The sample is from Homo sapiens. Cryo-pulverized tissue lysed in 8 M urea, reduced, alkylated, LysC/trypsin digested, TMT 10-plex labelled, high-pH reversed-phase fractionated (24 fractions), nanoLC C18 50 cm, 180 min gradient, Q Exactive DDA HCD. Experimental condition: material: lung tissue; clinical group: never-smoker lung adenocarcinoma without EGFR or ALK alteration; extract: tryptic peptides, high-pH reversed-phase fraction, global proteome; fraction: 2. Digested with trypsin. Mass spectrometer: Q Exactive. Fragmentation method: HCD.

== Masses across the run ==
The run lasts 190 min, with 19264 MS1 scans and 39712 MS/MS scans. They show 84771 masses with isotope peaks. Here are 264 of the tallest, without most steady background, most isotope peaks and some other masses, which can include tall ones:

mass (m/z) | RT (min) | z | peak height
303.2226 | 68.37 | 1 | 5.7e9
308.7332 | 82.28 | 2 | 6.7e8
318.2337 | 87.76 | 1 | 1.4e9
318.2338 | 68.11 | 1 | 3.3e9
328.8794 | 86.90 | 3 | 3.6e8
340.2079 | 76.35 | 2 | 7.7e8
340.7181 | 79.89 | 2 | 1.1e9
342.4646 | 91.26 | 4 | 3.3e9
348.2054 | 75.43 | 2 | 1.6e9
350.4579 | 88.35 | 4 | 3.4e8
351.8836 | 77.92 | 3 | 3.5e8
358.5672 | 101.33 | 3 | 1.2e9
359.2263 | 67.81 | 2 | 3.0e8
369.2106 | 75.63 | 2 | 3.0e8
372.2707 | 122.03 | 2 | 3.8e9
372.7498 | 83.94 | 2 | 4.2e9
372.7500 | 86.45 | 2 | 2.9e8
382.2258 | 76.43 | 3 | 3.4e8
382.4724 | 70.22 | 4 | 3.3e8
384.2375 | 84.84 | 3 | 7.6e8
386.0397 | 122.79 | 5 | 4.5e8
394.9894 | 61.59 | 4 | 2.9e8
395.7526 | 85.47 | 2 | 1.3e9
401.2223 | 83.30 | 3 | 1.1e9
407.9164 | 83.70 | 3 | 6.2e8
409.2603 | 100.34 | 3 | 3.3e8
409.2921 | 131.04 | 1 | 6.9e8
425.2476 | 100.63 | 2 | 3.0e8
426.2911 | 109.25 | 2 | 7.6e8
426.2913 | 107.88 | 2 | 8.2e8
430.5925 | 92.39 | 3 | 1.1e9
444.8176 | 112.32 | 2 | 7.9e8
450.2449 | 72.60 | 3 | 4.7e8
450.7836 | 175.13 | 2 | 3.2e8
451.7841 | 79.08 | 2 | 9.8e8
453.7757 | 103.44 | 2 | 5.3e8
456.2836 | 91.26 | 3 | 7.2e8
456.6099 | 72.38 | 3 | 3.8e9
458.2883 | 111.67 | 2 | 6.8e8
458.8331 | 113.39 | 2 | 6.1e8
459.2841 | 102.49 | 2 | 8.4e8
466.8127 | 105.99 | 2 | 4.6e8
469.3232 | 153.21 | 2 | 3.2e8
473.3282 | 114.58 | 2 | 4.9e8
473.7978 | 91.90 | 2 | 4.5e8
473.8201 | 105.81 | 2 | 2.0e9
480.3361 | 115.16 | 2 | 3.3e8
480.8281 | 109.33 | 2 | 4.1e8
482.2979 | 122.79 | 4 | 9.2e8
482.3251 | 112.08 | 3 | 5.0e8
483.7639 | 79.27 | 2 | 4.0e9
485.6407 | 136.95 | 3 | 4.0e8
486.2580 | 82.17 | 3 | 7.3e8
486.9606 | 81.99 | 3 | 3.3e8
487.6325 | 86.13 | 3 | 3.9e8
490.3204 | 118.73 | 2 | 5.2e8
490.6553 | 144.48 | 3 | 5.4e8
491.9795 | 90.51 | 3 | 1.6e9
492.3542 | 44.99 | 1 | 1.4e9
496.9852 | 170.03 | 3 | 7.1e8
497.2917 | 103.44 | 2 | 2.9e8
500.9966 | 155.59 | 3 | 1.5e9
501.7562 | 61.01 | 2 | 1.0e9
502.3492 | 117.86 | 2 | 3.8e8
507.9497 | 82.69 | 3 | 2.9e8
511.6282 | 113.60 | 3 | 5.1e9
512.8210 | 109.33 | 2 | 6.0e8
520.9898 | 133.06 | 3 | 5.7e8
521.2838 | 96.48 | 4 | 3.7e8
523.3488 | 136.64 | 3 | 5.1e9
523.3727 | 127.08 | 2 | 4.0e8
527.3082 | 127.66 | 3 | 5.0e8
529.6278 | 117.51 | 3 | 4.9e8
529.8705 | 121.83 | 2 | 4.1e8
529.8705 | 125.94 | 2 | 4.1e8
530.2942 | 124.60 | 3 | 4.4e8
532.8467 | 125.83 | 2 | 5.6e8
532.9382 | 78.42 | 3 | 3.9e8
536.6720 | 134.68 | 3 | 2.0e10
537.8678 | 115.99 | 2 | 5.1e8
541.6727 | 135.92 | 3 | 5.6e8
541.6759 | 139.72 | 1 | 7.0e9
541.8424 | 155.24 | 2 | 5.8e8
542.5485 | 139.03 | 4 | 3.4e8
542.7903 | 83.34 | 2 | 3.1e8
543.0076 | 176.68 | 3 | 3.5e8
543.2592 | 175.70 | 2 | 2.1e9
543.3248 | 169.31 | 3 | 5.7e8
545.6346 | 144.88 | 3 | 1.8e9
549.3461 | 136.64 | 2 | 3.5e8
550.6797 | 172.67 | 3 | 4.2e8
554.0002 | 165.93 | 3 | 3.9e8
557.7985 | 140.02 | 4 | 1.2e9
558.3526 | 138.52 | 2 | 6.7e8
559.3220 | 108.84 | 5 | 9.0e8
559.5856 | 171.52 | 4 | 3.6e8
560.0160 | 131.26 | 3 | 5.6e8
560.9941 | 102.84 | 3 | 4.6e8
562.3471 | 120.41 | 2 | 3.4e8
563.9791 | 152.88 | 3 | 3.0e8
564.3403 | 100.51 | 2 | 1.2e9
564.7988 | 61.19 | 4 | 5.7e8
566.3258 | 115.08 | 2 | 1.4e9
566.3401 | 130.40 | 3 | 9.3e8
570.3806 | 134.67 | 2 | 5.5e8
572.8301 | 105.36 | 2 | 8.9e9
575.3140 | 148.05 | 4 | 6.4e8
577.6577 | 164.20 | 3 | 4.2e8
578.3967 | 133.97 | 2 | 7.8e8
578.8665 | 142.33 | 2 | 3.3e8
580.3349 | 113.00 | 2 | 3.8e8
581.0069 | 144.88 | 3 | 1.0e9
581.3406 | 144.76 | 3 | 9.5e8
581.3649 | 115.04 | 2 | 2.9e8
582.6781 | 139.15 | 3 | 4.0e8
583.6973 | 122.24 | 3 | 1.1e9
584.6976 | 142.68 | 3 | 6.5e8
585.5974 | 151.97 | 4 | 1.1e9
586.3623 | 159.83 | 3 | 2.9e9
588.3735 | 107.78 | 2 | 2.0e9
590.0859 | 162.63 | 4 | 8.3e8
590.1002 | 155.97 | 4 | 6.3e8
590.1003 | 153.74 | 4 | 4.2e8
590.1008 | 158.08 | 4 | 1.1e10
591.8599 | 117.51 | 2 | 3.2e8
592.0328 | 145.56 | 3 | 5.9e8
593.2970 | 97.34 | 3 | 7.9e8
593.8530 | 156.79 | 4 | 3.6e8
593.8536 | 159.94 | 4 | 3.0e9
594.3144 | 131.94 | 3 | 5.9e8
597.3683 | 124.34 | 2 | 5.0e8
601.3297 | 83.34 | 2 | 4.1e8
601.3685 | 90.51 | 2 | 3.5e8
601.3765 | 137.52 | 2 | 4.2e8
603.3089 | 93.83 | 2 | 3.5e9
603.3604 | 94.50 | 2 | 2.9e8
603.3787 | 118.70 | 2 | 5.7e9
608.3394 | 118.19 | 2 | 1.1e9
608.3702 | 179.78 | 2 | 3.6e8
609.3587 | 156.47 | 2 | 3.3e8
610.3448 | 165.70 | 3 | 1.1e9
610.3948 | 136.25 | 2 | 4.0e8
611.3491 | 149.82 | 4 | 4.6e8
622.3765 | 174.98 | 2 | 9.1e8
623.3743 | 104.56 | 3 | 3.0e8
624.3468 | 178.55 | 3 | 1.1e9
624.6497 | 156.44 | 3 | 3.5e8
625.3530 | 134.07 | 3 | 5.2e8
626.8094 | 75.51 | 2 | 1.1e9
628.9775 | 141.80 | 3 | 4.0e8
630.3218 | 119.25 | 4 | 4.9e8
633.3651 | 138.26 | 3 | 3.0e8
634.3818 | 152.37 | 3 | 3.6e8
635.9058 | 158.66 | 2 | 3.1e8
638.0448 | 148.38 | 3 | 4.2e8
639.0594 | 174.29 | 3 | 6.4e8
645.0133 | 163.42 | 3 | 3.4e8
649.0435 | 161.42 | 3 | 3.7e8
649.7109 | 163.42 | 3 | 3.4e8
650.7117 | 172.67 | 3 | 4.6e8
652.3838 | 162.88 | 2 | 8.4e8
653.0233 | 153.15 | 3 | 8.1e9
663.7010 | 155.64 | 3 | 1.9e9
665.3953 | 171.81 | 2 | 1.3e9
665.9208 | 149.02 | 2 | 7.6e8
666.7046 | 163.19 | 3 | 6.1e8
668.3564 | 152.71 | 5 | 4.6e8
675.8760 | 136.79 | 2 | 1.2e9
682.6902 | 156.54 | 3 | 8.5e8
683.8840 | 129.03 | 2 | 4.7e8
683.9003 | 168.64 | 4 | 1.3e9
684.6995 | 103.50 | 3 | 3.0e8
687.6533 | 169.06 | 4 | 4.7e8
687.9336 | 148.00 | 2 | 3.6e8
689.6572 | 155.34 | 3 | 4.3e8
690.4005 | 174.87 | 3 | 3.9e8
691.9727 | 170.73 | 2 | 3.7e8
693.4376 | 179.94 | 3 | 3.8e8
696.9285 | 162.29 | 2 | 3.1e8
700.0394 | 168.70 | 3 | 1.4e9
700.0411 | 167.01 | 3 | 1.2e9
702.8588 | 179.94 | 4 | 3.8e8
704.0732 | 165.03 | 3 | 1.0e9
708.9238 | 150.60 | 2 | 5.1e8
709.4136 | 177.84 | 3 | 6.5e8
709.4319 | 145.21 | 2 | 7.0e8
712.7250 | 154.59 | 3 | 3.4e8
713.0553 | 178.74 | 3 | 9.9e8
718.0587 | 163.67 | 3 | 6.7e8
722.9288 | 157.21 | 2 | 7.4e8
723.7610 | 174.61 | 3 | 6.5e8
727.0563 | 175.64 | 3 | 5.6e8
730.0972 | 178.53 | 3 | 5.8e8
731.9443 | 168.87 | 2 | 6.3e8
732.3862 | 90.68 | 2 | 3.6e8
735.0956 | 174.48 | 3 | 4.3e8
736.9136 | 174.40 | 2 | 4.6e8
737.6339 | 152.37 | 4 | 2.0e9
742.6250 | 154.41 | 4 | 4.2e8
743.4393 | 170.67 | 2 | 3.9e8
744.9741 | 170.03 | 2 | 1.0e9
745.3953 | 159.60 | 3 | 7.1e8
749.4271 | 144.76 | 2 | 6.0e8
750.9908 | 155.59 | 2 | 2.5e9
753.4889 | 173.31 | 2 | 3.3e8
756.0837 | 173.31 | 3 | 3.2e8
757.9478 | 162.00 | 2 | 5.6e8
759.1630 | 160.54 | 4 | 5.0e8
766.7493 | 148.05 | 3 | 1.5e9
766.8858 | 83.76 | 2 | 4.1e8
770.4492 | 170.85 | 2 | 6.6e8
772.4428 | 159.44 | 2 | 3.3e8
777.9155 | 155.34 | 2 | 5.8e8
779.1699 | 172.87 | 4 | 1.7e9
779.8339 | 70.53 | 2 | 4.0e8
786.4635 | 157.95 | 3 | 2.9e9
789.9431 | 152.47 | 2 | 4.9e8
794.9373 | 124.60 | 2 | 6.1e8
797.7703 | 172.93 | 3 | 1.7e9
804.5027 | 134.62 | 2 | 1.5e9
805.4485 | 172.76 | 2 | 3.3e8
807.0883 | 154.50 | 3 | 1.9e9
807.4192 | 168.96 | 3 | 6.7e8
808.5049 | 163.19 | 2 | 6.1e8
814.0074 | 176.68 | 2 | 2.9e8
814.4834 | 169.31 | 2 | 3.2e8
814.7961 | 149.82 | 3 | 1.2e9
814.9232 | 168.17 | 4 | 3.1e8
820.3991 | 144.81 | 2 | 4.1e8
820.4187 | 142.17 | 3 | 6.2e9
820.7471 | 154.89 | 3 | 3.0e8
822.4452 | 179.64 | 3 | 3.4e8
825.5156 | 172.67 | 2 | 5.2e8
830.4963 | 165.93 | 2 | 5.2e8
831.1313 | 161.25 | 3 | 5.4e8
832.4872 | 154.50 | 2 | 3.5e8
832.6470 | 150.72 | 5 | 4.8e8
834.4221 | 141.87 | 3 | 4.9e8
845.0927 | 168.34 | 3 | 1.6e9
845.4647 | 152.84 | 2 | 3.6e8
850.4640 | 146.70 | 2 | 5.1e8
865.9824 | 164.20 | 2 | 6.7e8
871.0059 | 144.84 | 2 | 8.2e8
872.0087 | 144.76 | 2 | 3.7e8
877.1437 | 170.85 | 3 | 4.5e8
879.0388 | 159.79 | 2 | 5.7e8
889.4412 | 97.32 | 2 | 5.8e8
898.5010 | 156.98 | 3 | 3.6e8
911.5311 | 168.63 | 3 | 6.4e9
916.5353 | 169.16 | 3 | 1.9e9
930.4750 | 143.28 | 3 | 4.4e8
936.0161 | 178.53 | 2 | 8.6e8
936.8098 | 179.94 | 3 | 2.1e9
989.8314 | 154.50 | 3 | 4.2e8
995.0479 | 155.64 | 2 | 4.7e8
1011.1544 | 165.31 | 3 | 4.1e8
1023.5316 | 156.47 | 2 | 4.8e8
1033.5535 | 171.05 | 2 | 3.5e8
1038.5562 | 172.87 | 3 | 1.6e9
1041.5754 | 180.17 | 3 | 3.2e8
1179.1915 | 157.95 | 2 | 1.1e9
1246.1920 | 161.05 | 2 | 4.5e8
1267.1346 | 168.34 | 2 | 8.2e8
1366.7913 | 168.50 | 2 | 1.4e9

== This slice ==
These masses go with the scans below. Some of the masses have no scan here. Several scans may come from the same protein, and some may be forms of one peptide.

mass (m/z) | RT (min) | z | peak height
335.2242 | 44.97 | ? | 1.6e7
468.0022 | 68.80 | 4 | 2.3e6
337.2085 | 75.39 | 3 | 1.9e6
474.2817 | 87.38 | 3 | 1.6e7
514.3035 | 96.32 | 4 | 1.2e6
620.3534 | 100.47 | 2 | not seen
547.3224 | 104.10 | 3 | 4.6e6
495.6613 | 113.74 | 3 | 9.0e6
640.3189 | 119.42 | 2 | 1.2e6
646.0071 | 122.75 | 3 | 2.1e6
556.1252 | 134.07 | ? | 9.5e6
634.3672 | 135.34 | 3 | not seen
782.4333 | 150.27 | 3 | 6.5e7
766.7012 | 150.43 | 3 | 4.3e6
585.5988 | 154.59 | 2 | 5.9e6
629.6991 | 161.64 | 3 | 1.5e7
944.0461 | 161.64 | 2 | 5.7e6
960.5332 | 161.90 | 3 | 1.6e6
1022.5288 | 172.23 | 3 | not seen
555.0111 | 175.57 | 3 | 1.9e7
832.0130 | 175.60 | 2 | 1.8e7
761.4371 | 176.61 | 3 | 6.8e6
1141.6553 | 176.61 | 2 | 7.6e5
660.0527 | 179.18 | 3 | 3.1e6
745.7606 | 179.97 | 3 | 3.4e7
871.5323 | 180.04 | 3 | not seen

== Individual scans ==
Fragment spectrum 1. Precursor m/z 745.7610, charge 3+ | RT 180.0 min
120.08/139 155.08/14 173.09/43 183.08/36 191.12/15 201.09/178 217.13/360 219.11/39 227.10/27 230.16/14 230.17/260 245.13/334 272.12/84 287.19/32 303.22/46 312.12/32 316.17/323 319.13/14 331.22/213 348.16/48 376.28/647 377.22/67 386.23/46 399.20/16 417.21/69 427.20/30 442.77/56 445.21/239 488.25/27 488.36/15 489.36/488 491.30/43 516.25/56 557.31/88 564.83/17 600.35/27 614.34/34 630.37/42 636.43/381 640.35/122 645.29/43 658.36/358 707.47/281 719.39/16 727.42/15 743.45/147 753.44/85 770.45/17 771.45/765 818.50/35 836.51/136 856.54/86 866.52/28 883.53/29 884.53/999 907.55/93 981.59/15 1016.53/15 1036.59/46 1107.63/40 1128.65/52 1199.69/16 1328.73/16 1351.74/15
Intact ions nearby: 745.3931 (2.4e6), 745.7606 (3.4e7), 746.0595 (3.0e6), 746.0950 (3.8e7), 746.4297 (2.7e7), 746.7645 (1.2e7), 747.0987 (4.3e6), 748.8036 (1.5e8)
Rank 1: [+229.1629]-TPETLLPFAEAEAFLK[+229.1629], firm, 99%
From: MAP7 domain-containing protein 1 (MAP7D1, Q3KQU3)
Peak labels:
- 884.53: b(6)
- 771.45: b(5)
- 376.28: y(1)
- 489.36: y(2)
- 636.43: y(3)
- 217.13: int. PF-CO
- 658.36: b(4)
- 245.13: int. PF
- 316.17: int. PFA
- 707.47: y(4)
- 230.17: tag ion
- 445.21: int. PFAE
- 331.22: b(1)
- 201.09: int. AE
- 743.45: a(5)
- 120.08: immonium F
- 836.51: y(5)
- 640.35: b(4)-H2O
- 907.55: y(6)
- 557.31: b(3)
- 856.54: a(6)
- 753.44: b(5)-H2O
- 272.12: int. AEA
- 516.25: int. PFAEA
- 1128.65: b(8)
- 348.16: int. FAE
- 1036.59: y(7)
- 303.22: a(1)
- 173.09: int. AE-CO
- 645.29: int. PFAEAE
- 630.37: a(4)
- 1107.63: y(8)
- 219.11: int. FA
- 183.08: int. AE-H2O
- 818.50: y(5)-H2O
- 866.52: b(6)-H2O
- 227.10: int. PE
- 1199.69: b(9)
- 1328.73: b(10)
- 191.12: int. FA-CO
- 981.59: b(7)
- 1351.74: y(10)

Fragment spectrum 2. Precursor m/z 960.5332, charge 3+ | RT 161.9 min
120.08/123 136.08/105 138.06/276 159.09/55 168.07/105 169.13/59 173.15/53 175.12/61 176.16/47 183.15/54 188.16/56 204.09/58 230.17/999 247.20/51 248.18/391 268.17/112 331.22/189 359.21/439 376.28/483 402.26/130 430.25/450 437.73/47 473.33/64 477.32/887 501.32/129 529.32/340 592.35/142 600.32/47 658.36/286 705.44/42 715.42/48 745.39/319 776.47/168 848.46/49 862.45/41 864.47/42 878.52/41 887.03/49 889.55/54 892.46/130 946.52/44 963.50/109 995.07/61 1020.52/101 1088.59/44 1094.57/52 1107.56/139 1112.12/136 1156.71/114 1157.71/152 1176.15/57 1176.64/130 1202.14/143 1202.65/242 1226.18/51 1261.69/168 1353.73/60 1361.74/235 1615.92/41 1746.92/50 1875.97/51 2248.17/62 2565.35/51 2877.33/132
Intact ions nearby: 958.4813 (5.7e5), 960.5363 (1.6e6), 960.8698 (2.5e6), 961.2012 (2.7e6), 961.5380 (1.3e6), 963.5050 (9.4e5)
Rank 1: [+229.1629]-EAVESFAGSPLSYRPVAIALDTK[+229.1629], firm, 99%
From: Pyruvate kinase PKLR (PKLR, P30613)
Peak labels:
- 230.17: tag ion
- 477.32: y(2)
- 376.28: y(1)
- 430.25: b(2)
- 359.21: b(1)
- 529.32: b(3)
- 745.39: b(5)
- 658.36: b(4)
- 1202.65: b(21)++ M+1
- 331.22: a(1)
- 776.47: y(5)
- 1157.71: y(9) M+1
- 1202.14: b(21)++
- 592.35: y(3)
- 1107.56: b(9)
- 892.46: b(6)
- 402.26: a(2)
- 1176.64: y(20)++ M+1
- 501.32: a(3)
- 120.08: immonium F
- 1156.71: y(9)
- 268.17: int. PVA
- 963.50: b(7)
- 136.08: immonium Y
- 1020.52: b(8)
- 1176.15: y(20)++
- 889.55: y(6)
- 887.03: y(14)++
- 705.44: y(4)
- 864.47: a(6)
- 862.45: b(14)++
- 878.52: y(14)-NH3++

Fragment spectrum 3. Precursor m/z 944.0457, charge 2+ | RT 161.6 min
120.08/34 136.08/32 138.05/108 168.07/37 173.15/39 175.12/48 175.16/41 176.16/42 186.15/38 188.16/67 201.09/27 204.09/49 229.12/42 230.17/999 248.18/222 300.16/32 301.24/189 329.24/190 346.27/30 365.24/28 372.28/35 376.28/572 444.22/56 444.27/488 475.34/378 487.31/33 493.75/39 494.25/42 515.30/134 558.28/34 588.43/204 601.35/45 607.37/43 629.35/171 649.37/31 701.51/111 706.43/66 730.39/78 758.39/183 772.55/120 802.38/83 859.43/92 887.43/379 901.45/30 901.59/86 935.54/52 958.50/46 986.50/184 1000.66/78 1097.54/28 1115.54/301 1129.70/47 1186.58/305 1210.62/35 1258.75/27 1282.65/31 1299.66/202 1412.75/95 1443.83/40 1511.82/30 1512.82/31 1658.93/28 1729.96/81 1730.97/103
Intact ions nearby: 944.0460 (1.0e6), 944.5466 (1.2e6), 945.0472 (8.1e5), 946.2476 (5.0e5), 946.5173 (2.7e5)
Rank 1: [+229.1629]-VDANEEVEALIVK[+229.1629], firm, 99%
From: Multidrug resistance-associated protein 1 (ABCC1, P33527)
Peak labels:
- 230.17: tag ion
- 376.28: y(1)
- 444.27: b(2)
- 887.43: b(6)
- 475.34: y(2)
- 1186.58: b(9)
- 1115.54: b(8)
- 588.43: y(3)
- 1299.66: b(10)
- 329.24: b(1)
- 301.24: a(1)
- 986.50: b(7)
- 758.39: b(5)
- 629.35: b(4)
- 515.30: b(3)
- 772.55: y(5)
- 701.51: y(4)
- 1412.75: b(11)
- 859.43: a(6)
- 901.59: y(6)
- 730.39: a(5)
- 1000.66: y(7)
- 935.54: p-NH3++
- 1129.70: y(8)
- 958.50: a(7)
- 601.35: a(4)
- 229.12: int. EV
- 1443.83: y(11)
- 487.31: a(3)
- 300.16: int. VEA
- 1512.82: b(12) M+1
- 1511.82: b(12)
- 1097.54: b(8)-H2O
- 1258.75: y(9)
- 201.09: int. EA

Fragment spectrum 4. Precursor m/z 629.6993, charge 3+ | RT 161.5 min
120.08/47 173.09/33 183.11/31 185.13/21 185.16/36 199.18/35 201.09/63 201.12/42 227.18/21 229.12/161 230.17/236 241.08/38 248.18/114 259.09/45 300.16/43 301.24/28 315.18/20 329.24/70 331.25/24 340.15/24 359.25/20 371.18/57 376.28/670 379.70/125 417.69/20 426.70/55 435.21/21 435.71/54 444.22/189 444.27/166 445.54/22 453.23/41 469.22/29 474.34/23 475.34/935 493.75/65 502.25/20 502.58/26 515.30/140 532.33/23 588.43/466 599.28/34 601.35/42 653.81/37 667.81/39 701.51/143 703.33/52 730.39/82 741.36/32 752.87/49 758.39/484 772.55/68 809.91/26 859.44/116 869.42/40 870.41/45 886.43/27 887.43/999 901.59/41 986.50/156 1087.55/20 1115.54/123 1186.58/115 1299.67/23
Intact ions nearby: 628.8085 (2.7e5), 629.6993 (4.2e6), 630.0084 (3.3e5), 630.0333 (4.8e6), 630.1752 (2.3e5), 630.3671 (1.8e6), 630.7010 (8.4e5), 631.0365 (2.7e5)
Same neutral mass as scan 3, at another charge and at about the same time. Shared peaks include that scan's b(9), b(10), y(1), y(2), y(3), y(4), y(5) and y(6).
Rank 1: [+229.1629]-VDANEEVEALIVK[+229.1629], firm, 99%
From: Multidrug resistance-associated protein 1 (ABCC1, P33527)
Peak labels:
- 887.43: b(6)
- 475.34: y(2)
- 376.28: y(1)
- 758.39: b(5)
- 588.43: y(3)
- 230.17: tag ion
- 444.27: b(2)
- 229.12: int. EV
- 986.50: b(7)
- 701.51: y(4)
- 515.30: b(3)
- 1115.54: b(8)
- 859.44: a(6)
- 1186.58: b(9)
- 730.39: a(5)
- 329.24: b(1)
- 772.55: y(5)
- 201.09: int. EA
- 259.09: int. EE
- 870.41: b(6)-NH3
- 300.16: int. VEA
- 201.12: int. EV-CO
- 901.59: y(6)
- 869.42: b(6)-H2O
- 241.08: int. EE-H2O
- 199.18: int. LI-CO
- 173.09: int. EA-CO
- 741.36: b(5)-NH3
- 301.24: a(1)
- 1299.67: b(10)
- 227.18: int. LI
- 185.13: int. AL
- 1087.55: a(8)
- 359.25: y(1)-NH3

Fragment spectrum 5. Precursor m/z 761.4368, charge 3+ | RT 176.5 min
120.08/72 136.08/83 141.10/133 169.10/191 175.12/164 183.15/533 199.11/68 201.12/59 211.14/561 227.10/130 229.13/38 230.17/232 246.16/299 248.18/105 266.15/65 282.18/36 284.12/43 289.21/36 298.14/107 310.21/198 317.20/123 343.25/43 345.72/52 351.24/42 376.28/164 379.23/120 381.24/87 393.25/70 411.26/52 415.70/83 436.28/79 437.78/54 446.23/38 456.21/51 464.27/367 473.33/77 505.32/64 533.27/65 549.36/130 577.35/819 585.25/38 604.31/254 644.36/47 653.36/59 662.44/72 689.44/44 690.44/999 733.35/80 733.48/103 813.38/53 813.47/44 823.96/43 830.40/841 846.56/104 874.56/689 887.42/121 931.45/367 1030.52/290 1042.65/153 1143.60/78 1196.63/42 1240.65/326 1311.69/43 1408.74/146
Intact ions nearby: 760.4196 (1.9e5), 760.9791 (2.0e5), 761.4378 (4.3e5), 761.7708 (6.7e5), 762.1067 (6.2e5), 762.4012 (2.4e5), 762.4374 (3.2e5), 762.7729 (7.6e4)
Rank 1: [+229.1629]-SFLLALPAPLVTPEASAEAR, firm, 99%
From: Phosphatidylinositol 3-kinase regulatory subunit beta (PIK3R2, O00459)
Peak labels:
- 690.44: b(4)
- 830.40: y(8)
- 577.35: b(3)
- 874.56: b(6)
- 211.14: int. LP
- 183.15: int. LP-CO
- 464.27: b(2)
- 931.45: y(9)
- 1240.65: y(12)
- 246.16: y(2)
- 1030.52: y(10)
- 604.31: y(6)
- 230.17: tag ion
- 310.21: int. PLV
- 169.10: int. PA
- 175.12: y(1)
- 1042.65: b(8)
- 1408.74: y(14)
- 141.10: int. PA-CO
- 227.10: int. PE
- 549.36: a(3)
- 317.20: b(1)
- 379.23: int. LPAP
- 298.14: int. PEA
- 846.56: a(6)
- 415.70: y(8)++
- 733.35: y(7)
- 436.28: a(2)
- 1143.60: y(11)
- 662.44: a(4)
- 120.08: immonium F
- 199.11: int. TP
- 533.27: y(5)
- 266.15: int. PAP
- 201.12: int. VT
- 813.38: y(8)-NH3
- 411.26: int. PLVT
- 456.21: int. PEASA
- 1311.69: y(13)
- 446.23: y(4)
- 229.13: y(2)-NH3
- 585.25: int. PEASAE
- 289.21: a(1)
- 282.18: int. ALP

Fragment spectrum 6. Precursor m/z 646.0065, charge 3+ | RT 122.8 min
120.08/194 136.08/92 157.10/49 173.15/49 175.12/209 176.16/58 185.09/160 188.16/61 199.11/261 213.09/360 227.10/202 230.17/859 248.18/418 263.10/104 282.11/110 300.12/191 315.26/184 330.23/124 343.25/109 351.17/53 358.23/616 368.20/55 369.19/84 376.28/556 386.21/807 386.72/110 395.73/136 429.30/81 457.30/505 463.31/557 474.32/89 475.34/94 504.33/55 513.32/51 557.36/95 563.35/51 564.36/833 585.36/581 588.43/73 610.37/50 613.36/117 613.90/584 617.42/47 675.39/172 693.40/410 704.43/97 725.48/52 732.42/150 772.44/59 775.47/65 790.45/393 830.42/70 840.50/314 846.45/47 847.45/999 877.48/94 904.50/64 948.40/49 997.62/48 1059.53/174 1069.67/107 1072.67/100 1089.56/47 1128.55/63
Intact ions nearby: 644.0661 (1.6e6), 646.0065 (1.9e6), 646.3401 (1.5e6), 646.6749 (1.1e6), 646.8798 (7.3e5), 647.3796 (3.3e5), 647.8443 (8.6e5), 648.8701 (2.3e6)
Rank 1: [+229.1629]-QVQFDPDSPETSK[+229.1629], firm, 99%
From: Mitogen-activated protein kinase kinase kinase 2 (MAP3K2, Q9Y2U5) (or a close relative)
Peak labels:
- 847.45: b(5)
- 230.17: tag ion
- 564.36: y(3)
- 358.23: b(1)
- 585.36: b(3)
- 463.31: y(2)
- 376.28: y(1)
- 457.30: b(2)
- 693.40: y(4)
- 790.45: y(5)
- 213.09: int. DP
- 199.11: int. PE-CO
- 227.10: int. PE
- 120.08: immonium F
- 300.12: int. PDS
- 1059.53: b(7)
- 675.39: y(4)-H2O
- 185.09: int. SP
- 732.42: b(4)
- 395.73: y(5)++
- 330.23: a(1)
- 282.11: int. PDS-H2O
- 386.72: y(5)-H2O++
- 263.10: int. FD
- 704.43: a(4)
- 557.36: a(3)
- 877.48: y(6)
- 429.30: a(2)
- 830.42: b(5)-NH3
- 1128.55: b(8)-H2O
- 772.44: y(5)-H2O
- 157.10: int. SP-CO
- 1089.56: y(8)

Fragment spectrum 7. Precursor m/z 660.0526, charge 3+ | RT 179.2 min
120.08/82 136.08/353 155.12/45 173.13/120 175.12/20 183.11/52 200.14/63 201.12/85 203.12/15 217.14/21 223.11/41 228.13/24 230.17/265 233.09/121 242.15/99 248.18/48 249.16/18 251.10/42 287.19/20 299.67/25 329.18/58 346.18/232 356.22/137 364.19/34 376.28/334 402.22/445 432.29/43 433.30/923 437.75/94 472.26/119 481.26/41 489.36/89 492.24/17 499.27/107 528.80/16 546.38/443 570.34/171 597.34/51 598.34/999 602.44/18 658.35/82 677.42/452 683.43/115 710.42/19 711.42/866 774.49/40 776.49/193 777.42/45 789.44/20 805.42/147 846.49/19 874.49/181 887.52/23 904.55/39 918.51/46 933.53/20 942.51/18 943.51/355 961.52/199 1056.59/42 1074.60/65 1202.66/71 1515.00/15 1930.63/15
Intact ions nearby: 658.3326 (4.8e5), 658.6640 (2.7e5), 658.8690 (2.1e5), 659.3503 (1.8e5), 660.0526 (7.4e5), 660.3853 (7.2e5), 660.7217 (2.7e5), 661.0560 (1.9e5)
Rank 1: [+229.1629]-GDPVIYSLQVMLGK[+229.1629], firm, 99%
From: Fibronectin type-III domain-containing protein 3A (FNDC3A, Q9Y2H6)
Peak labels:
- 598.34: b(4)
- 433.30: y(2)
- 711.42: b(5)
- 677.42: y(4)
- 402.22: b(2)
- 546.38: y(3)
- 943.51: b(7)-H2O
- 136.08: immonium Y
- 376.28: y(1)
- 230.17: tag ion
- 346.18: int. IYS-H2O
- 961.52: b(7)
- 776.49: y(5)
- 874.49: b(6)
- 570.34: a(4)
- 233.09: int. YS-H2O
- 173.13: int. SL-CO
- 472.26: int. LQVM
- 683.43: a(5)
- 499.27: b(3)
- 242.15: int. LQ
- 201.12: int. SL
- 1202.66: b(9)
- 1074.60: b(8)
- 200.14: int. QV-CO
- 329.18: int. SLQ
- 183.11: int. SL-H2O
- 1056.59: b(8)-H2O
- 251.10: int. YS
- 481.26: b(3)-H2O
- 223.11: int. YS-CO
- 904.55: y(6)
- 364.19: int. IYS
- 228.13: int. QV
- 887.52: y(6)-NH3
- 933.53: a(7)
- 287.19: b(1)
- 846.49: a(6)
- 492.24: int. YSLQ

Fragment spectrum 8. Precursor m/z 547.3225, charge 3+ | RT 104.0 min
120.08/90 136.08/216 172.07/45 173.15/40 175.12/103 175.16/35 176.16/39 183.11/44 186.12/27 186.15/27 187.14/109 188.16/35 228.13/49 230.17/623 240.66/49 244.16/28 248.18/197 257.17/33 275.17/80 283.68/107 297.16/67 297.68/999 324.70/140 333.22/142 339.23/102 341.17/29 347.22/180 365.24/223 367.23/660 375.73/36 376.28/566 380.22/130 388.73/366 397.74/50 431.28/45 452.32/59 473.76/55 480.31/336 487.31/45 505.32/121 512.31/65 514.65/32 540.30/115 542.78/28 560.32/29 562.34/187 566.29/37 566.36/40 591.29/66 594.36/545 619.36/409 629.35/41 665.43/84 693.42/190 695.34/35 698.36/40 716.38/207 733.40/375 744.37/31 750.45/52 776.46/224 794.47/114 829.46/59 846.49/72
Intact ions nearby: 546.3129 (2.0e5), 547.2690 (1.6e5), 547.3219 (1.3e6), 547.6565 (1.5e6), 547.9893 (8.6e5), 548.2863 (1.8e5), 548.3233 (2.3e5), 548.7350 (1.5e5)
Rank 1: [+229.1629]-HINVTINGGEK[+229.1629], firm, 99%
From: Multidrug resistance-associated protein 1 (ABCC1, P33527)
Peak labels:
- 297.68: b(3)++
- 367.23: b(1)
- 230.17: tag ion
- 376.28: y(1)
- 594.36: b(3)
- 619.36: y(4)
- 733.40: y(5)
- 388.73: b(5)-H2O++
- 480.31: b(2)
- 776.46: b(5)-H2O
- 716.38: y(5)-NH3
- 693.42: b(4)
- 562.34: y(3)
- 347.22: b(4)++
- 505.32: y(2)
- 794.47: b(5)
- 339.23: a(1)
- 665.43: a(4)
- 846.49: y(6)
- 452.32: a(2)
- 829.46: y(6)-NH3
- 397.74: b(5)++
- 228.13: int. IN
- 240.66: b(2)++
- 172.07: int. NG
- 487.31: y(2)-H2O
- 566.36: a(3)
- 244.16: y(2)-H2O++

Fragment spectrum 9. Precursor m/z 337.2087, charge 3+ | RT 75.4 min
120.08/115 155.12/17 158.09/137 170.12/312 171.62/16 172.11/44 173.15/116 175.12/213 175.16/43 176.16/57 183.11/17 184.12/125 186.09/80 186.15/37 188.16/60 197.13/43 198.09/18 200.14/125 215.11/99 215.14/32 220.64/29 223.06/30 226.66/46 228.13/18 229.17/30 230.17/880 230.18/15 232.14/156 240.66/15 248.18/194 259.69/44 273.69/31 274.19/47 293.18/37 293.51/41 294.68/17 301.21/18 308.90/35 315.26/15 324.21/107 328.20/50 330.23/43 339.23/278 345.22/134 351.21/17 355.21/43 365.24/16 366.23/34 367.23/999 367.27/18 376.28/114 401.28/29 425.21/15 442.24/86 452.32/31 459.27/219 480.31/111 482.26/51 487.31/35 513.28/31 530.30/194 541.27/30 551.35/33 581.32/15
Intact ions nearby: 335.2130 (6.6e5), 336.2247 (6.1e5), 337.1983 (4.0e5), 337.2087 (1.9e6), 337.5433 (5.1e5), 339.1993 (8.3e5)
Rank 1: [+229.1629]-HIANIGR, firm, 99%
From: F-actin-capping protein subunit beta (CAPZB, P47756)
Peak labels:
- 367.23: b(1)
- 230.17: tag ion
- 339.23: a(1)
- 459.27: y(4)
- 175.12: y(1)
- 530.30: y(5)
- 232.14: y(2)
- 158.09: y(1)-NH3
- 345.22: y(3)
- 200.14: int. NI-CO
- 184.12: b(1)++
- 480.31: b(2)
- 215.11: y(2)-NH3
- 442.24: y(4)-NH3
- 186.09: int. AN
- 328.20: y(3)-NH3
- 551.35: b(3)
- 513.28: y(5)-NH3
- 452.32: a(2)
- 228.13: int. NI
- 240.66: b(2)++

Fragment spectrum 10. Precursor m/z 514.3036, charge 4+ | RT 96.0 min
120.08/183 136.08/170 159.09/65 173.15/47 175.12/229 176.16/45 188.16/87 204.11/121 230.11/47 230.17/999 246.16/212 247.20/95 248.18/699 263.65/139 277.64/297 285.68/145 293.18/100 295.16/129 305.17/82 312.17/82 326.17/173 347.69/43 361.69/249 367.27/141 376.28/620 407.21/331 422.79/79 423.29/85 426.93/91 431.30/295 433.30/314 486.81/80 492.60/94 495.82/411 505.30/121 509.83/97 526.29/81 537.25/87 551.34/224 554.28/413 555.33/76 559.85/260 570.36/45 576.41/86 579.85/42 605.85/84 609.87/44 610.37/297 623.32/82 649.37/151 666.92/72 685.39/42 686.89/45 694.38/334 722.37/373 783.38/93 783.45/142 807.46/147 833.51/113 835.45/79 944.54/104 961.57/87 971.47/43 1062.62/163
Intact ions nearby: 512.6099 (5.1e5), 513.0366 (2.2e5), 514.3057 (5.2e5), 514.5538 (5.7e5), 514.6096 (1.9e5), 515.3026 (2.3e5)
Rank 1: [+42.0106]-AHRFPALTQEQK[+229.1629]K[+229.1629], firm, 99%
From: Fructose-bisphosphate aldolase B (ALDOB, P05062)
Peak labels:
- 230.17: tag ion
- 376.28: y(1)
- 554.28: b(4)
- 495.82: y(4)++
- 722.37: b(6)
- 694.38: a(6)
- 407.21: b(3)
- 277.64: b(4)++
- 610.37: y(6)++
- 431.30: y(3)++
- 559.85: y(5)++
- 361.69: b(6)++
- 551.34: y(5)-NH3++
- 120.08: immonium F
- 326.17: b(5)++
- 807.46: a(7)
- 367.27: y(2)++
- 204.11: b(3)++
- 537.25: b(4)-NH3
- 423.29: y(3)-NH3++ M+1
- 526.29: a(4)
- 486.81: y(4)-H2O++
- 835.45: b(7)
- 422.79: y(3)-NH3++
- 666.92: y(7)++
- 230.11: int. TQ

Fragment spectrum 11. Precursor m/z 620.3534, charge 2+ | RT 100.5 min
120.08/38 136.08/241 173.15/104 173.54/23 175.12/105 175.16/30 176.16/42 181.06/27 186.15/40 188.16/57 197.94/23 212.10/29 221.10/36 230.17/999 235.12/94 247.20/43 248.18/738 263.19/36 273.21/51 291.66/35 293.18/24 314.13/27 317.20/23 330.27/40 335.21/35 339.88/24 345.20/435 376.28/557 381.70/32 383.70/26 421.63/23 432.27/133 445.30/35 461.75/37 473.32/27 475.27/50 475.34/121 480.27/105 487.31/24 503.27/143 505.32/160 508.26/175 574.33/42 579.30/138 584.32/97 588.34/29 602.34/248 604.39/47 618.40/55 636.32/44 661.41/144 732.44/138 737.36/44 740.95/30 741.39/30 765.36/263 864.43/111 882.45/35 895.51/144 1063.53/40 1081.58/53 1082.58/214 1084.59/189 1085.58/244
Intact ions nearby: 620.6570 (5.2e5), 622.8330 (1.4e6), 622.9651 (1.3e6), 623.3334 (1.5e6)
Rank 1: [+229.1629]-DYAGEVK[+229.1629], firm, 99%
From: Protein disulfide-isomerase A4 (PDIA4, P13667)
Peak labels:
- 230.17: tag ion
- 376.28: y(1)
- 345.20: b(1)
- 765.36: b(5)
- 136.08: immonium Y
- 508.26: b(2)
- 895.51: y(6)
- 661.41: y(4)
- 579.30: b(3)
- 732.44: y(5)
- 475.34: y(2)
- 864.43: b(6)
- 480.27: a(2)
- 604.39: y(3)
- 737.36: a(5)
- 636.32: b(4)
- 317.20: a(1)

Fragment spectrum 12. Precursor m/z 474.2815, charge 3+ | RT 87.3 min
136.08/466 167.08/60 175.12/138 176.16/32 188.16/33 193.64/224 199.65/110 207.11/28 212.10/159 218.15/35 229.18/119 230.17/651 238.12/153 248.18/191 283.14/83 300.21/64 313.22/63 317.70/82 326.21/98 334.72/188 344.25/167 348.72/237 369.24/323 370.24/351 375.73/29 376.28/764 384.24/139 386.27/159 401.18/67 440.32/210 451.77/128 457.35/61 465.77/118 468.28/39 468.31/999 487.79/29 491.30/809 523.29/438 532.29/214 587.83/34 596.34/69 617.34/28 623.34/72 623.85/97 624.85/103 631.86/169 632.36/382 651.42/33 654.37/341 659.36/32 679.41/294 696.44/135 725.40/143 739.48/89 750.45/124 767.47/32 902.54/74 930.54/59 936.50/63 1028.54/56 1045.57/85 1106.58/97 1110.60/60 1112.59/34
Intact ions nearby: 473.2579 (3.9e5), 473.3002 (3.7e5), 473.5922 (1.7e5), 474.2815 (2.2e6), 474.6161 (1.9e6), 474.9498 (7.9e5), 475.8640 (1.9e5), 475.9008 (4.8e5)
Rank 1: [+229.1629]-RVPNAYDK[+229.1629], firm, 99%
From: Adapter molecule crk (CRK, P46108)
Peak labels:
- 468.31: b(2)-NH3
- 491.30: y(2)
- 376.28: y(1)
- 230.17: tag ion
- 136.08: immonium Y
- 523.29: b(7)++
- 654.37: y(3)
- 679.41: b(4)-NH3
- 348.72: b(4)++
- 193.64: b(1)++
- 212.10: int. PN
- 386.27: b(1)
- 725.40: y(4)
- 384.24: b(5)++
- 696.44: b(4)
- 750.45: b(5)-NH3
- 465.77: b(6)++
- 739.48: a(5)
- 1045.57: b(7)
- 283.14: int. PNA
- 902.54: a(6)
- 936.50: y(6)
- 457.35: a(2)
- 930.54: b(6)
- 1028.54: b(7)-NH3
- 468.28: p-H2O+++
- 767.47: b(5)
- 375.73: b(5)-NH3++

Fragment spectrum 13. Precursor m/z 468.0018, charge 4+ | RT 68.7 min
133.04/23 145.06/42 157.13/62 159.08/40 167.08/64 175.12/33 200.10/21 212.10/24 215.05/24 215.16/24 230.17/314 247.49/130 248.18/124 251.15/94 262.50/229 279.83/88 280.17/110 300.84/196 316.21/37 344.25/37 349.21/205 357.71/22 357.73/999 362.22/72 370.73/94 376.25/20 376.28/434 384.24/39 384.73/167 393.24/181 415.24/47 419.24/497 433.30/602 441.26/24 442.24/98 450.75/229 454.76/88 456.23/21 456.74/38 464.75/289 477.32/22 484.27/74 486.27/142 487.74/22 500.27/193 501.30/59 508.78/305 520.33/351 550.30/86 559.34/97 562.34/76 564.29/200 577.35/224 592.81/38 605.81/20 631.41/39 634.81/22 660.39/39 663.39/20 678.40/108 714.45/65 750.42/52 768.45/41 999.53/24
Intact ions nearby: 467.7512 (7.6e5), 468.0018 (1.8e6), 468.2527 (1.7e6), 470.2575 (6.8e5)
Rank 1: [+229.1629]-RDLM[+15.9949]AC[+57.0215]AQTGSGK[+229.1629], good, 90%
From: ATP-dependent RNA helicase DDX3X (DDX3X, O00571) (or a close relative)
Peak labels:
- 433.30: y(2)
- 376.28: y(1)
- 520.33: y(3)
- 230.17: tag ion
- 577.35: y(4)
- 280.17: y(4)-H2O++
- 678.40: y(5)
- 559.34: y(4)-H2O
- 251.15: b(2)++
- 484.27: b(2)-NH3
- 501.30: b(2)
- 768.45: b(5)-CH4SO
- 660.39: y(5)-H2O
- 999.53: b(7)-CH4SO
- 133.04: immonium C(cam)
- 487.74: b(6)-H2O++

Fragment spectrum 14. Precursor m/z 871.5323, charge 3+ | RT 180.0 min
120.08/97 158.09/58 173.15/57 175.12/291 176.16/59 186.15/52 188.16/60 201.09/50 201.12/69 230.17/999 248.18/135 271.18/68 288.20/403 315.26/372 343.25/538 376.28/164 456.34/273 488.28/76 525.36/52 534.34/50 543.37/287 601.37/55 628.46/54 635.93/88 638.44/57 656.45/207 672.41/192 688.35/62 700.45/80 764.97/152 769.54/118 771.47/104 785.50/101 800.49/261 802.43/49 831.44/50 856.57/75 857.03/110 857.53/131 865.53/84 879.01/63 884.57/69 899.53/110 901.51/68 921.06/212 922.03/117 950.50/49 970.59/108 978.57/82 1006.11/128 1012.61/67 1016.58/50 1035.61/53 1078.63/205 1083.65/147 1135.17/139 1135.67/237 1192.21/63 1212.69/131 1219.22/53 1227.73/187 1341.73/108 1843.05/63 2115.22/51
Rank 1: [+229.1629]-IISLLSGK[+229.1629]EEAIQVAIAELR as its M+1 isotope, firm, 99%
From: Golgin subfamily B member 1 (GOLGB1, Q14789)
Peak labels:
- 230.17: tag ion
- 343.25: b(1)
- 288.20: y(2)
- 315.26: a(1)
- 175.12: y(1)
- 543.37: b(3)
- 456.34: b(2)
- 800.49: b(11)++
- 1135.67: y(19)++ M+1
- 921.06: b(13)++
- 656.45: b(4)
- 1078.63: y(18)++
- 672.41: y(6)
- 764.97: b(10)++
- 1083.65: y(10)
- 1135.17: y(19)++
- 1212.69: y(11)
- 857.53: b(12)++ M+1
- 1006.11: b(15)++
- 769.54: b(5)
- 922.03: y(15)++
- 857.03: b(12)++
- 899.53: y(8)
- 970.59: b(14)++
- 1341.73: y(12)
- 771.47: y(7)
- 635.93: b(8)++
- 978.57: y(16)++
- 700.45: b(9)++
- 488.28: y(4)
- 856.57: b(6)
- 201.12: int. IS
- 271.18: y(2)-NH3
- 1012.61: y(9)
- 1843.05: y(15)
- 158.09: y(1)-NH3
- 638.44: b(4)-H2O
- 601.37: y(5)
- 628.46: a(4)
- 525.36: b(3)-H2O
- 201.09: int. EA

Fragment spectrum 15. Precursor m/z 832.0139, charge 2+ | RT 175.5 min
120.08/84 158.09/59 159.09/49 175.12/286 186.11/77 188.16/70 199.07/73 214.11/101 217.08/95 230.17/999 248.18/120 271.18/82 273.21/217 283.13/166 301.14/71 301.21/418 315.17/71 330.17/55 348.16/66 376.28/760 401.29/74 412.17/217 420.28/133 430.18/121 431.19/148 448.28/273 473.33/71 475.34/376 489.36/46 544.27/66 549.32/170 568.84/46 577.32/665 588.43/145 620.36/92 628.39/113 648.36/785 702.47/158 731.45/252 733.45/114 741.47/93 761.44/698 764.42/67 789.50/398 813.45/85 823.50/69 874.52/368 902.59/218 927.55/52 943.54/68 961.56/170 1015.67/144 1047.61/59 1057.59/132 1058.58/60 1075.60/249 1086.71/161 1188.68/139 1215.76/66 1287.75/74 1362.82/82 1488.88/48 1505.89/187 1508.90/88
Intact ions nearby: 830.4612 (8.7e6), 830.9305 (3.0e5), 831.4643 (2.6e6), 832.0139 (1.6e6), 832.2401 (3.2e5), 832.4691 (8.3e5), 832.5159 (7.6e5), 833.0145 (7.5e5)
Rank 1: [+229.1629]-AFEALLSNIVK[+229.1629], firm, 99%
From: Fibronectin type-III domain-containing protein 3A (FNDC3A, Q9Y2H6)
Peak labels:
- 230.17: tag ion
- 648.36: b(4)
- 376.28: y(1)
- 761.44: b(5)
- 577.32: b(3)
- 301.21: b(1)
- 789.50: y(5)
- 475.34: y(2)
- 874.52: b(6)
- 448.28: b(2)
- 1075.60: b(8)
- 902.59: y(6)
- 273.21: a(1)
- 549.32: a(3)
- 961.56: b(7)
- 1086.71: y(8)
- 702.47: y(4)
- 588.43: y(3)
- 1015.67: y(7)
- 1188.68: b(9)
- 420.28: a(2)
- 1057.59: b(8)-H2O
- 733.45: a(5)
- 620.36: a(4)
- 120.08: immonium F
- 1362.82: y(10)
- 1287.75: b(10)
- 315.17: int. LSN
- 823.50: p-NH3++
- 943.54: b(7)-H2O
- 348.16: int. FEA
- 1215.76: y(9)
- 1058.58: b(8)-NH3
- 1047.61: a(8)

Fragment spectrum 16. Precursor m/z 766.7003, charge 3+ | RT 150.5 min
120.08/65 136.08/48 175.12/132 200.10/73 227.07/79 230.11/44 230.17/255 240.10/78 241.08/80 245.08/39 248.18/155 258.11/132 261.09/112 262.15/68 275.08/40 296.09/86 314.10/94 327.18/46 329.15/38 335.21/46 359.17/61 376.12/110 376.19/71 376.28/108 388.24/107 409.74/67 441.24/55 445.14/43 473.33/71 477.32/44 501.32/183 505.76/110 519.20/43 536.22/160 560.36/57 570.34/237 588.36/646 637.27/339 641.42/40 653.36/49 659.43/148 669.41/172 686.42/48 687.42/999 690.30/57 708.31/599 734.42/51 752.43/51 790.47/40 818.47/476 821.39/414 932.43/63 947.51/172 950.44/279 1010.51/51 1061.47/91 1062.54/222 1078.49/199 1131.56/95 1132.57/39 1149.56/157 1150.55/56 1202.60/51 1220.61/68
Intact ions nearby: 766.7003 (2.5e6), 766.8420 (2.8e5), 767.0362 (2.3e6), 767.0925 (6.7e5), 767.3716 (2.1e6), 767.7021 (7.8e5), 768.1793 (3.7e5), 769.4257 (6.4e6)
Rank 1: [+229.1629]-GTLSVMEDSAQEIATC[+57.0215]NSR, firm, 99%
From: Basal cell adhesion molecule (BCAM, P50895)
Peak labels:
- 687.42: b(5)
- 588.36: b(4)
- 708.31: y(6)
- 818.47: b(6)
- 821.39: y(7)
- 637.27: y(5)
- 950.44: y(8)
- 230.17: tag ion
- 570.34: b(4)-H2O
- 1062.54: b(8)
- 1078.49: y(9)
- 501.32: b(3)
- 669.41: b(5)-H2O
- 947.51: b(7)
- 536.22: y(4)
- 1149.56: b(9)
- 659.43: a(5)
- 175.12: y(1)
- 258.11: int. QE
- 261.09: int. ME
- 376.12: int. MED
- 388.24: b(2)
- 1131.56: b(9)-H2O
- 1061.47: y(9)-NH3
- 227.07: int. ED-H2O
- 240.10: int. QE-H2O
- 200.10: int. AQ
- 473.33: a(3)
- 376.19: y(3)
- 1220.61: b(10)
- 262.15: y(2)
- 932.43: y(8)-H2O
- 359.17: y(3)-NH3
- 560.36: a(4)
- 690.30: y(6)-H2O
- 1202.60: b(10)-H2O
- 230.11: int. QE-CO
- 519.20: y(4)-NH3
- 790.47: a(6)
- 275.08: int. C[+57.0215]N
- 245.08: int. ED
- 329.15: int. AQE

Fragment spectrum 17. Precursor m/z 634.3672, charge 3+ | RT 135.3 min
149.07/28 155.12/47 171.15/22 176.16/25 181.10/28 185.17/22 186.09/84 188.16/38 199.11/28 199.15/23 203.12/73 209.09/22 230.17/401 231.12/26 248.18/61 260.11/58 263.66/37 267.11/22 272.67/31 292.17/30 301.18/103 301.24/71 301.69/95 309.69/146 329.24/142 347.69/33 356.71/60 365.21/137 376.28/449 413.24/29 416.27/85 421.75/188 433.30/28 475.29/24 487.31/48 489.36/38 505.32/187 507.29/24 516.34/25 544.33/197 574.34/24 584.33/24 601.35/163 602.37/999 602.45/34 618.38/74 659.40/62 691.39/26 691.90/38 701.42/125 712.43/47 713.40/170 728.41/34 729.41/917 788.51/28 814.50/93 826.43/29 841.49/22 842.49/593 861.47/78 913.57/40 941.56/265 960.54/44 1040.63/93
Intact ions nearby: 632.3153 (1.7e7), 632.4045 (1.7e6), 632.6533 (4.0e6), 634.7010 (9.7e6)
Rank 1: [+229.1629]-VSQGQLVVMQPEK[+229.1629], firm, 99%
From: Protein disulfide-isomerase A4 (PDIA4, P13667)
Peak labels:
- 602.37: y(3)
- 729.41: b(5)
- 842.49: b(6)
- 376.28: y(1)
- 230.17: tag ion
- 941.56: b(7)
- 544.33: b(3)
- 505.32: y(2)
- 713.40: y(4)-NH3
- 601.35: b(4)
- 329.24: b(1)
- 701.42: a(5)
- 301.69: y(3)++
- 814.50: a(6)
- 1040.63: b(8)
- 416.27: b(2)
- 186.09: int. QG
- 861.47: y(5)
- 203.12: int. VM-CO
- 301.24: a(1)
- 356.71: y(4)-H2O++
- 260.11: int. MQ
- 487.31: y(2)-H2O
- 712.43: y(4)-H2O
- 960.54: y(6)
- 913.57: a(7)
- 231.12: int. VM
- 516.34: a(3)
- 584.33: b(4)-NH3
- 199.15: int. VV
- 171.15: int. VV-CO

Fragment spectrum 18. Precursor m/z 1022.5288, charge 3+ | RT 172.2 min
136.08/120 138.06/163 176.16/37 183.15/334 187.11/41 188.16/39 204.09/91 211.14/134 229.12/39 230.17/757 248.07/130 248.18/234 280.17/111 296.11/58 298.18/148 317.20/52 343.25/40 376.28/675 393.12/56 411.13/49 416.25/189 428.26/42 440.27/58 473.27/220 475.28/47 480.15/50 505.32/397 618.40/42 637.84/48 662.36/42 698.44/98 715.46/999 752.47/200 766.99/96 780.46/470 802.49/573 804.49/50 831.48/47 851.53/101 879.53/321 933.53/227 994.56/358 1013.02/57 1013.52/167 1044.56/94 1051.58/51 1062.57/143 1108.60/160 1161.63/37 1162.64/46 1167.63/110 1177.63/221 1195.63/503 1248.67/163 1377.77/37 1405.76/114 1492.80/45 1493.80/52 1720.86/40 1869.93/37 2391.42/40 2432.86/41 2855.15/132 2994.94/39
Rank 1: [+229.1629]-WGPPLVDGGSPISC[+57.0215]YSVEMSPIEK[+229.1629] as its M+2 isotope, firm, 99%
From: Fibronectin type-III domain-containing protein 3A (FNDC3A, Q9Y2H6)
Peak labels:
- 715.46: y(4)
- 230.17: tag ion
- 376.28: y(1)
- 802.49: y(5)
- 1195.63: b(10)
- 780.46: b(5)
- 505.32: y(2)
- 994.56: b(7)
- 183.15: int. PL-CO
- 879.53: b(6)
- 933.53: y(6)
- 1177.63: b(10)-H2O
- 473.27: b(2)
- 752.47: a(5)
- 416.25: b(1)
- 1248.67: y(9)
- 1108.60: b(9)
- 298.18: int. SPI
- 1062.57: y(7)
- 211.14: int. PL
- 248.07: int. SC[+57.0215]
- 136.08: immonium Y
- 1405.76: b(12)
- 280.17: int. SPI-H2O
- 1167.63: a(10)
- 851.53: a(6)
- 1044.56: y(7)-H2O
- 393.12: int. SC[+57.0215]Y-H2O
- 1493.80: b(13) M+1
- 1051.58: b(8)
- 411.13: int. SC[+57.0215]Y
- 1162.64: y(8) M+1
- 1492.80: b(13)
- 618.40: y(3)
- 187.11: int. SV
- 229.12: int. VE
- 1161.63: y(8)
- 1377.77: a(12)

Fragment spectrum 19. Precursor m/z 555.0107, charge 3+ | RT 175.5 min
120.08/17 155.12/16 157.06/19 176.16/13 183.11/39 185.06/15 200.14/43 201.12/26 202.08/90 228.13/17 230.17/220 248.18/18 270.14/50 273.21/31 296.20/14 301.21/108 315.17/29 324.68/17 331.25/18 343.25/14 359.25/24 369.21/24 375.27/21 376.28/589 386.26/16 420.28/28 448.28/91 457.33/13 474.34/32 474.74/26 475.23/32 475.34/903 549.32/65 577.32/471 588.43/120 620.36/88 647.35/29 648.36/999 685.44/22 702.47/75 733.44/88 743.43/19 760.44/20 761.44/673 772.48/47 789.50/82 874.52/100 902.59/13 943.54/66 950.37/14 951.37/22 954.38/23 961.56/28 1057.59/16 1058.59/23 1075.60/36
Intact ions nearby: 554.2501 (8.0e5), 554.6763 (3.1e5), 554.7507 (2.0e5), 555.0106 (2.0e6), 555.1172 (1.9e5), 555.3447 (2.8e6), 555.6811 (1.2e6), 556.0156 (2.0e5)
Same neutral mass as scan 15, in a different charge state and at about the same time. The peaks in common include scan 15's b(7), b(8), y(1), y(2), y(3), y(4), y(5) and y(6).
Rank 1: [+229.1629]-AFEALLSNIVK[+229.1629], firm, 99%
From: Fibronectin type-III domain-containing protein 3A (FNDC3A, Q9Y2H6)
Peak labels:
- 648.36: b(4)
- 475.34: y(2)
- 761.44: b(5)
- 376.28: y(1)
- 577.32: b(3)
- 230.17: tag ion
- 588.43: y(3)
- 301.21: b(1)
- 874.52: b(6)
- 448.28: b(2)
- 202.08: int. SN
- 620.36: a(4)
- 733.44: a(5)
- 789.50: y(5)
- 702.47: y(4)
- 943.54: b(7)-H2O
- 549.32: a(3)
- 772.48: y(5)-NH3
- 200.14: int. NI-CO
- 183.11: int. LS-H2O
- 1075.60: b(8)
- 273.21: a(1)
- 315.17: int. LSN
- 961.56: b(7)
- 420.28: a(2)
- 201.12: int. LS
- 359.25: y(1)-NH3
- 685.44: y(4)-NH3
- 743.43: b(5)-H2O
- 120.08: immonium F
- 228.13: int. NI
- 1057.59: b(8)-H2O
- 902.59: y(6)
- 457.33: y(2)-H2O

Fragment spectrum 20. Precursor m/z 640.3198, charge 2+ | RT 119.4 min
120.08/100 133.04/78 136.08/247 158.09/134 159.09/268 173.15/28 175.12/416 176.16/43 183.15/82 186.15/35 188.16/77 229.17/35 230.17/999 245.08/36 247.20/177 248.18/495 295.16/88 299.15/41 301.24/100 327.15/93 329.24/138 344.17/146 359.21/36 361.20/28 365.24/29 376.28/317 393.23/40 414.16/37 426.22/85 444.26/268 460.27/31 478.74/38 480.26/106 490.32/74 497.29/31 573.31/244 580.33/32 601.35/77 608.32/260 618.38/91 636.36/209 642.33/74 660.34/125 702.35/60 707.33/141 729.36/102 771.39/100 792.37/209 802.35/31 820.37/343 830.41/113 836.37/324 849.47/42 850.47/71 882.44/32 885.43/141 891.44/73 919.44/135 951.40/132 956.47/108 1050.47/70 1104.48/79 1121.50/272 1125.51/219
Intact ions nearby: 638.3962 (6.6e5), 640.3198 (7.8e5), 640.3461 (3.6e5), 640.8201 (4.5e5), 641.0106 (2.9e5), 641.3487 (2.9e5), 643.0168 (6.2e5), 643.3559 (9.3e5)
Rank 1: [+229.1629]-VDESC[+57.0215]VWR, firm, 99%
From: Ribosome quality control complex subunit NEMF (NEMF, O60524)
Peak labels:
- 230.17: tag ion
- 175.12: y(1)
- 820.37: b(5)
- 836.37: y(6)
- 159.09: immonium W
- 444.26: b(2)
- 573.31: b(3)
- 792.37: a(5)
- 344.17: y(2)-NH3
- 707.33: y(5)
- 329.24: b(1)
- 919.44: b(6)
- 158.09: y(1)-NH3
- 951.40: y(7)
- 660.34: b(4)
- 301.24: a(1)
- 133.04: immonium C(cam)
- 642.33: b(4)-H2O
- 891.44: a(6)
- 460.27: y(3)
- 802.35: b(5)-H2O
- 361.20: y(2)

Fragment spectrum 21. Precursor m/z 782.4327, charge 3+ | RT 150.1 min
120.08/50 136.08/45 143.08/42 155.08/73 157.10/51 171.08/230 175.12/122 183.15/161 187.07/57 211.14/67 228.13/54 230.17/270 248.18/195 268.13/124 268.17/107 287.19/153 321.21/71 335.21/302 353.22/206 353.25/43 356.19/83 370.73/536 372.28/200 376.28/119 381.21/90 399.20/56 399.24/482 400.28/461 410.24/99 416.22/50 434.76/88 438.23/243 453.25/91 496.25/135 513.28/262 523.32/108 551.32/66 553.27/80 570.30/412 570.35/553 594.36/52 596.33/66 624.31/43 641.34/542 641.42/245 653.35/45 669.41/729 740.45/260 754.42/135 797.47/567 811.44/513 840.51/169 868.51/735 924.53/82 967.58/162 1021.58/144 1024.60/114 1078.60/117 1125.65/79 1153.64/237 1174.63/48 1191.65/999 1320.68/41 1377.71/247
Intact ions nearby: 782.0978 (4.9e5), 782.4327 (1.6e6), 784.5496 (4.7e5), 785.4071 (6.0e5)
Rank 1: none found

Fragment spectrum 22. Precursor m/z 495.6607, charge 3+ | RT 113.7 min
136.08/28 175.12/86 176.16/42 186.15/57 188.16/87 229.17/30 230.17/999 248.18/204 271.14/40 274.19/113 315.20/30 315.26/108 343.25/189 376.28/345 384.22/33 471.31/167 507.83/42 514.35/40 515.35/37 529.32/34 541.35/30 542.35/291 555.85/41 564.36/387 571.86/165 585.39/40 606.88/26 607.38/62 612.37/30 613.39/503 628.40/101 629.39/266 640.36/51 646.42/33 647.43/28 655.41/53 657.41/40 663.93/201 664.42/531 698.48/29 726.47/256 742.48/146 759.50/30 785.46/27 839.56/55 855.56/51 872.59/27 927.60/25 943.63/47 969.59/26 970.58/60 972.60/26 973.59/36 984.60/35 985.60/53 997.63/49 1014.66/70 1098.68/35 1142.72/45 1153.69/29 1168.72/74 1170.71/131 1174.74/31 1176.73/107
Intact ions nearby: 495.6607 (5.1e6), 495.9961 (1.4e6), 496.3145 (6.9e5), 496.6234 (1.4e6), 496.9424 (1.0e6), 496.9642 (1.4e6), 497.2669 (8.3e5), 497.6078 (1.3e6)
Rank 1: [+229.1629]-LQAALINRK[+229.1629], firm, 99%
From: Golgin subfamily B member 1 (GOLGB1, Q14789)
Peak labels:
- 230.17: tag ion
- 613.39: b(4)
- 376.28: y(1)
- 542.35: b(3)
- 629.39: y(3)-NH3
- 726.47: b(5)
- 343.25: b(1)
- 471.31: b(2)
- 571.86: y(8)++
- 742.48: y(4)-NH3
- 315.26: a(1)
- 1014.66: y(7)
- 839.56: b(6)
- 855.56: y(5)-NH3
- 997.63: y(7)-NH3
- 943.63: y(6)
- 1142.72: y(8)
- 507.83: y(7)++
- 585.39: a(4)
- 514.35: a(3)
- 271.14: int. QAA
- 515.35: y(2)-NH3
- 646.42: y(3)
- 384.22: int. QAAL
- 315.20: y(3)-NH3++
- 759.50: y(4)
- 698.48: a(5)
- 872.59: y(5)

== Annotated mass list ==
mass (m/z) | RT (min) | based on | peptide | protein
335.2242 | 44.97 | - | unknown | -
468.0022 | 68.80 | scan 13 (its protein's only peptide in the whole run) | [+229.1629]-RDLM[+15.9949]AC[+57.0215]AQTGSGK[+229.1629] | DDX3X (or a close relative) (rests on one peptide)
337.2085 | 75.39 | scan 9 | [+229.1629]-HIANIGR | CAPZB
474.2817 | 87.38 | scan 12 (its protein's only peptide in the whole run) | [+229.1629]-RVPNAYDK[+229.1629] | CRK (rests on one peptide)
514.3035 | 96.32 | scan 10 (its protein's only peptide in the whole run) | [+42.0106]-AHRFPALTQEQK[+229.1629]K[+229.1629] | ALDOB (rests on one peptide)
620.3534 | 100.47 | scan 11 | [+229.1629]-DYAGEVK[+229.1629] | PDIA4
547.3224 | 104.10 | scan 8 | [+229.1629]-HINVTINGGEK[+229.1629] | ABCC1
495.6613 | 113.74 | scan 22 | [+229.1629]-LQAALINRK[+229.1629] | GOLGB1
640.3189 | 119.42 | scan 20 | [+229.1629]-VDESC[+57.0215]VWR | NEMF
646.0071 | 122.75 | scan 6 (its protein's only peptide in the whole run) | [+229.1629]-QVQFDPDSPETSK[+229.1629] | MAP3K2 (or a close relative) (rests on one peptide)
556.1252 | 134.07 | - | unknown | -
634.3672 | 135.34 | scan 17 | [+229.1629]-VSQGQLVVMQPEK[+229.1629] | PDIA4
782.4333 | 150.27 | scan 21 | unknown | -
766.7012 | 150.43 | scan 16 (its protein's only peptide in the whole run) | [+229.1629]-GTLSVMEDSAQEIATC[+57.0215]NSR | BCAM (rests on one peptide)
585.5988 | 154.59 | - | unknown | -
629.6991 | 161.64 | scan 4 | [+229.1629]-VDANEEVEALIVK[+229.1629] | ABCC1
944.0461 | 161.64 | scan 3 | [+229.1629]-VDANEEVEALIVK[+229.1629] | ABCC1
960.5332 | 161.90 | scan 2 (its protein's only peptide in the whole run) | [+229.1629]-EAVESFAGSPLSYRPVAIALDTK[+229.1629] | PKLR (rests on one peptide)
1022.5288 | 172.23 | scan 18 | [+229.1629]-WGPPLVDGGSPISC[+57.0215]YSVEMSPIEK[+229.1629] as its M+2 isotope | FNDC3A
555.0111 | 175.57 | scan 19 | [+229.1629]-AFEALLSNIVK[+229.1629] | FNDC3A
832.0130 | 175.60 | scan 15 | [+229.1629]-AFEALLSNIVK[+229.1629] | FNDC3A
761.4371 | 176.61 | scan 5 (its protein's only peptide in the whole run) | [+229.1629]-SFLLALPAPLVTPEASAEAR | PIK3R2 (rests on one peptide)
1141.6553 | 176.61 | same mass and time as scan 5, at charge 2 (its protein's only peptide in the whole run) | [+229.1629]-SFLLALPAPLVTPEASAEAR | PIK3R2 (rests on one peptide)
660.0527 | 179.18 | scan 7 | [+229.1629]-GDPVIYSLQVMLGK[+229.1629] | FNDC3A
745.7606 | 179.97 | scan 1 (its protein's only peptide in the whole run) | [+229.1629]-TPETLLPFAEAEAFLK[+229.1629] | MAP7D1 (rests on one peptide)
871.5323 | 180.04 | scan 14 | [+229.1629]-IISLLSGK[+229.1629]EEAIQVAIAELR as its M+1 isotope | GOLGB1

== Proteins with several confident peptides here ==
- Scans 3, 4 and 8: 2 peptides of Multidrug resistance-associated protein 1 (ABCC1, P33527). These scans cover residues 291-303 and 1312-1322 of its 1531 residues.
- Scans 7, 15, 18 and 19: 3 peptides of Fibronectin type-III domain-containing protein 3A (FNDC3A, Q9Y2H6). These scans cover residues 261-271, 683-706 and 1075-1088 of its 1198 residues.
- Scans 11 and 17: 2 peptides of Protein disulfide-isomerase A4 (PDIA4, P13667). These scans cover residues 350-362 and 457-463 of its 645 residues.
- Scans 14 and 22: 2 peptides of Golgin subfamily B member 1 (GOLGB1, Q14789). These scans cover residues 995-1003 and 2384-2403 of its 3259 residues.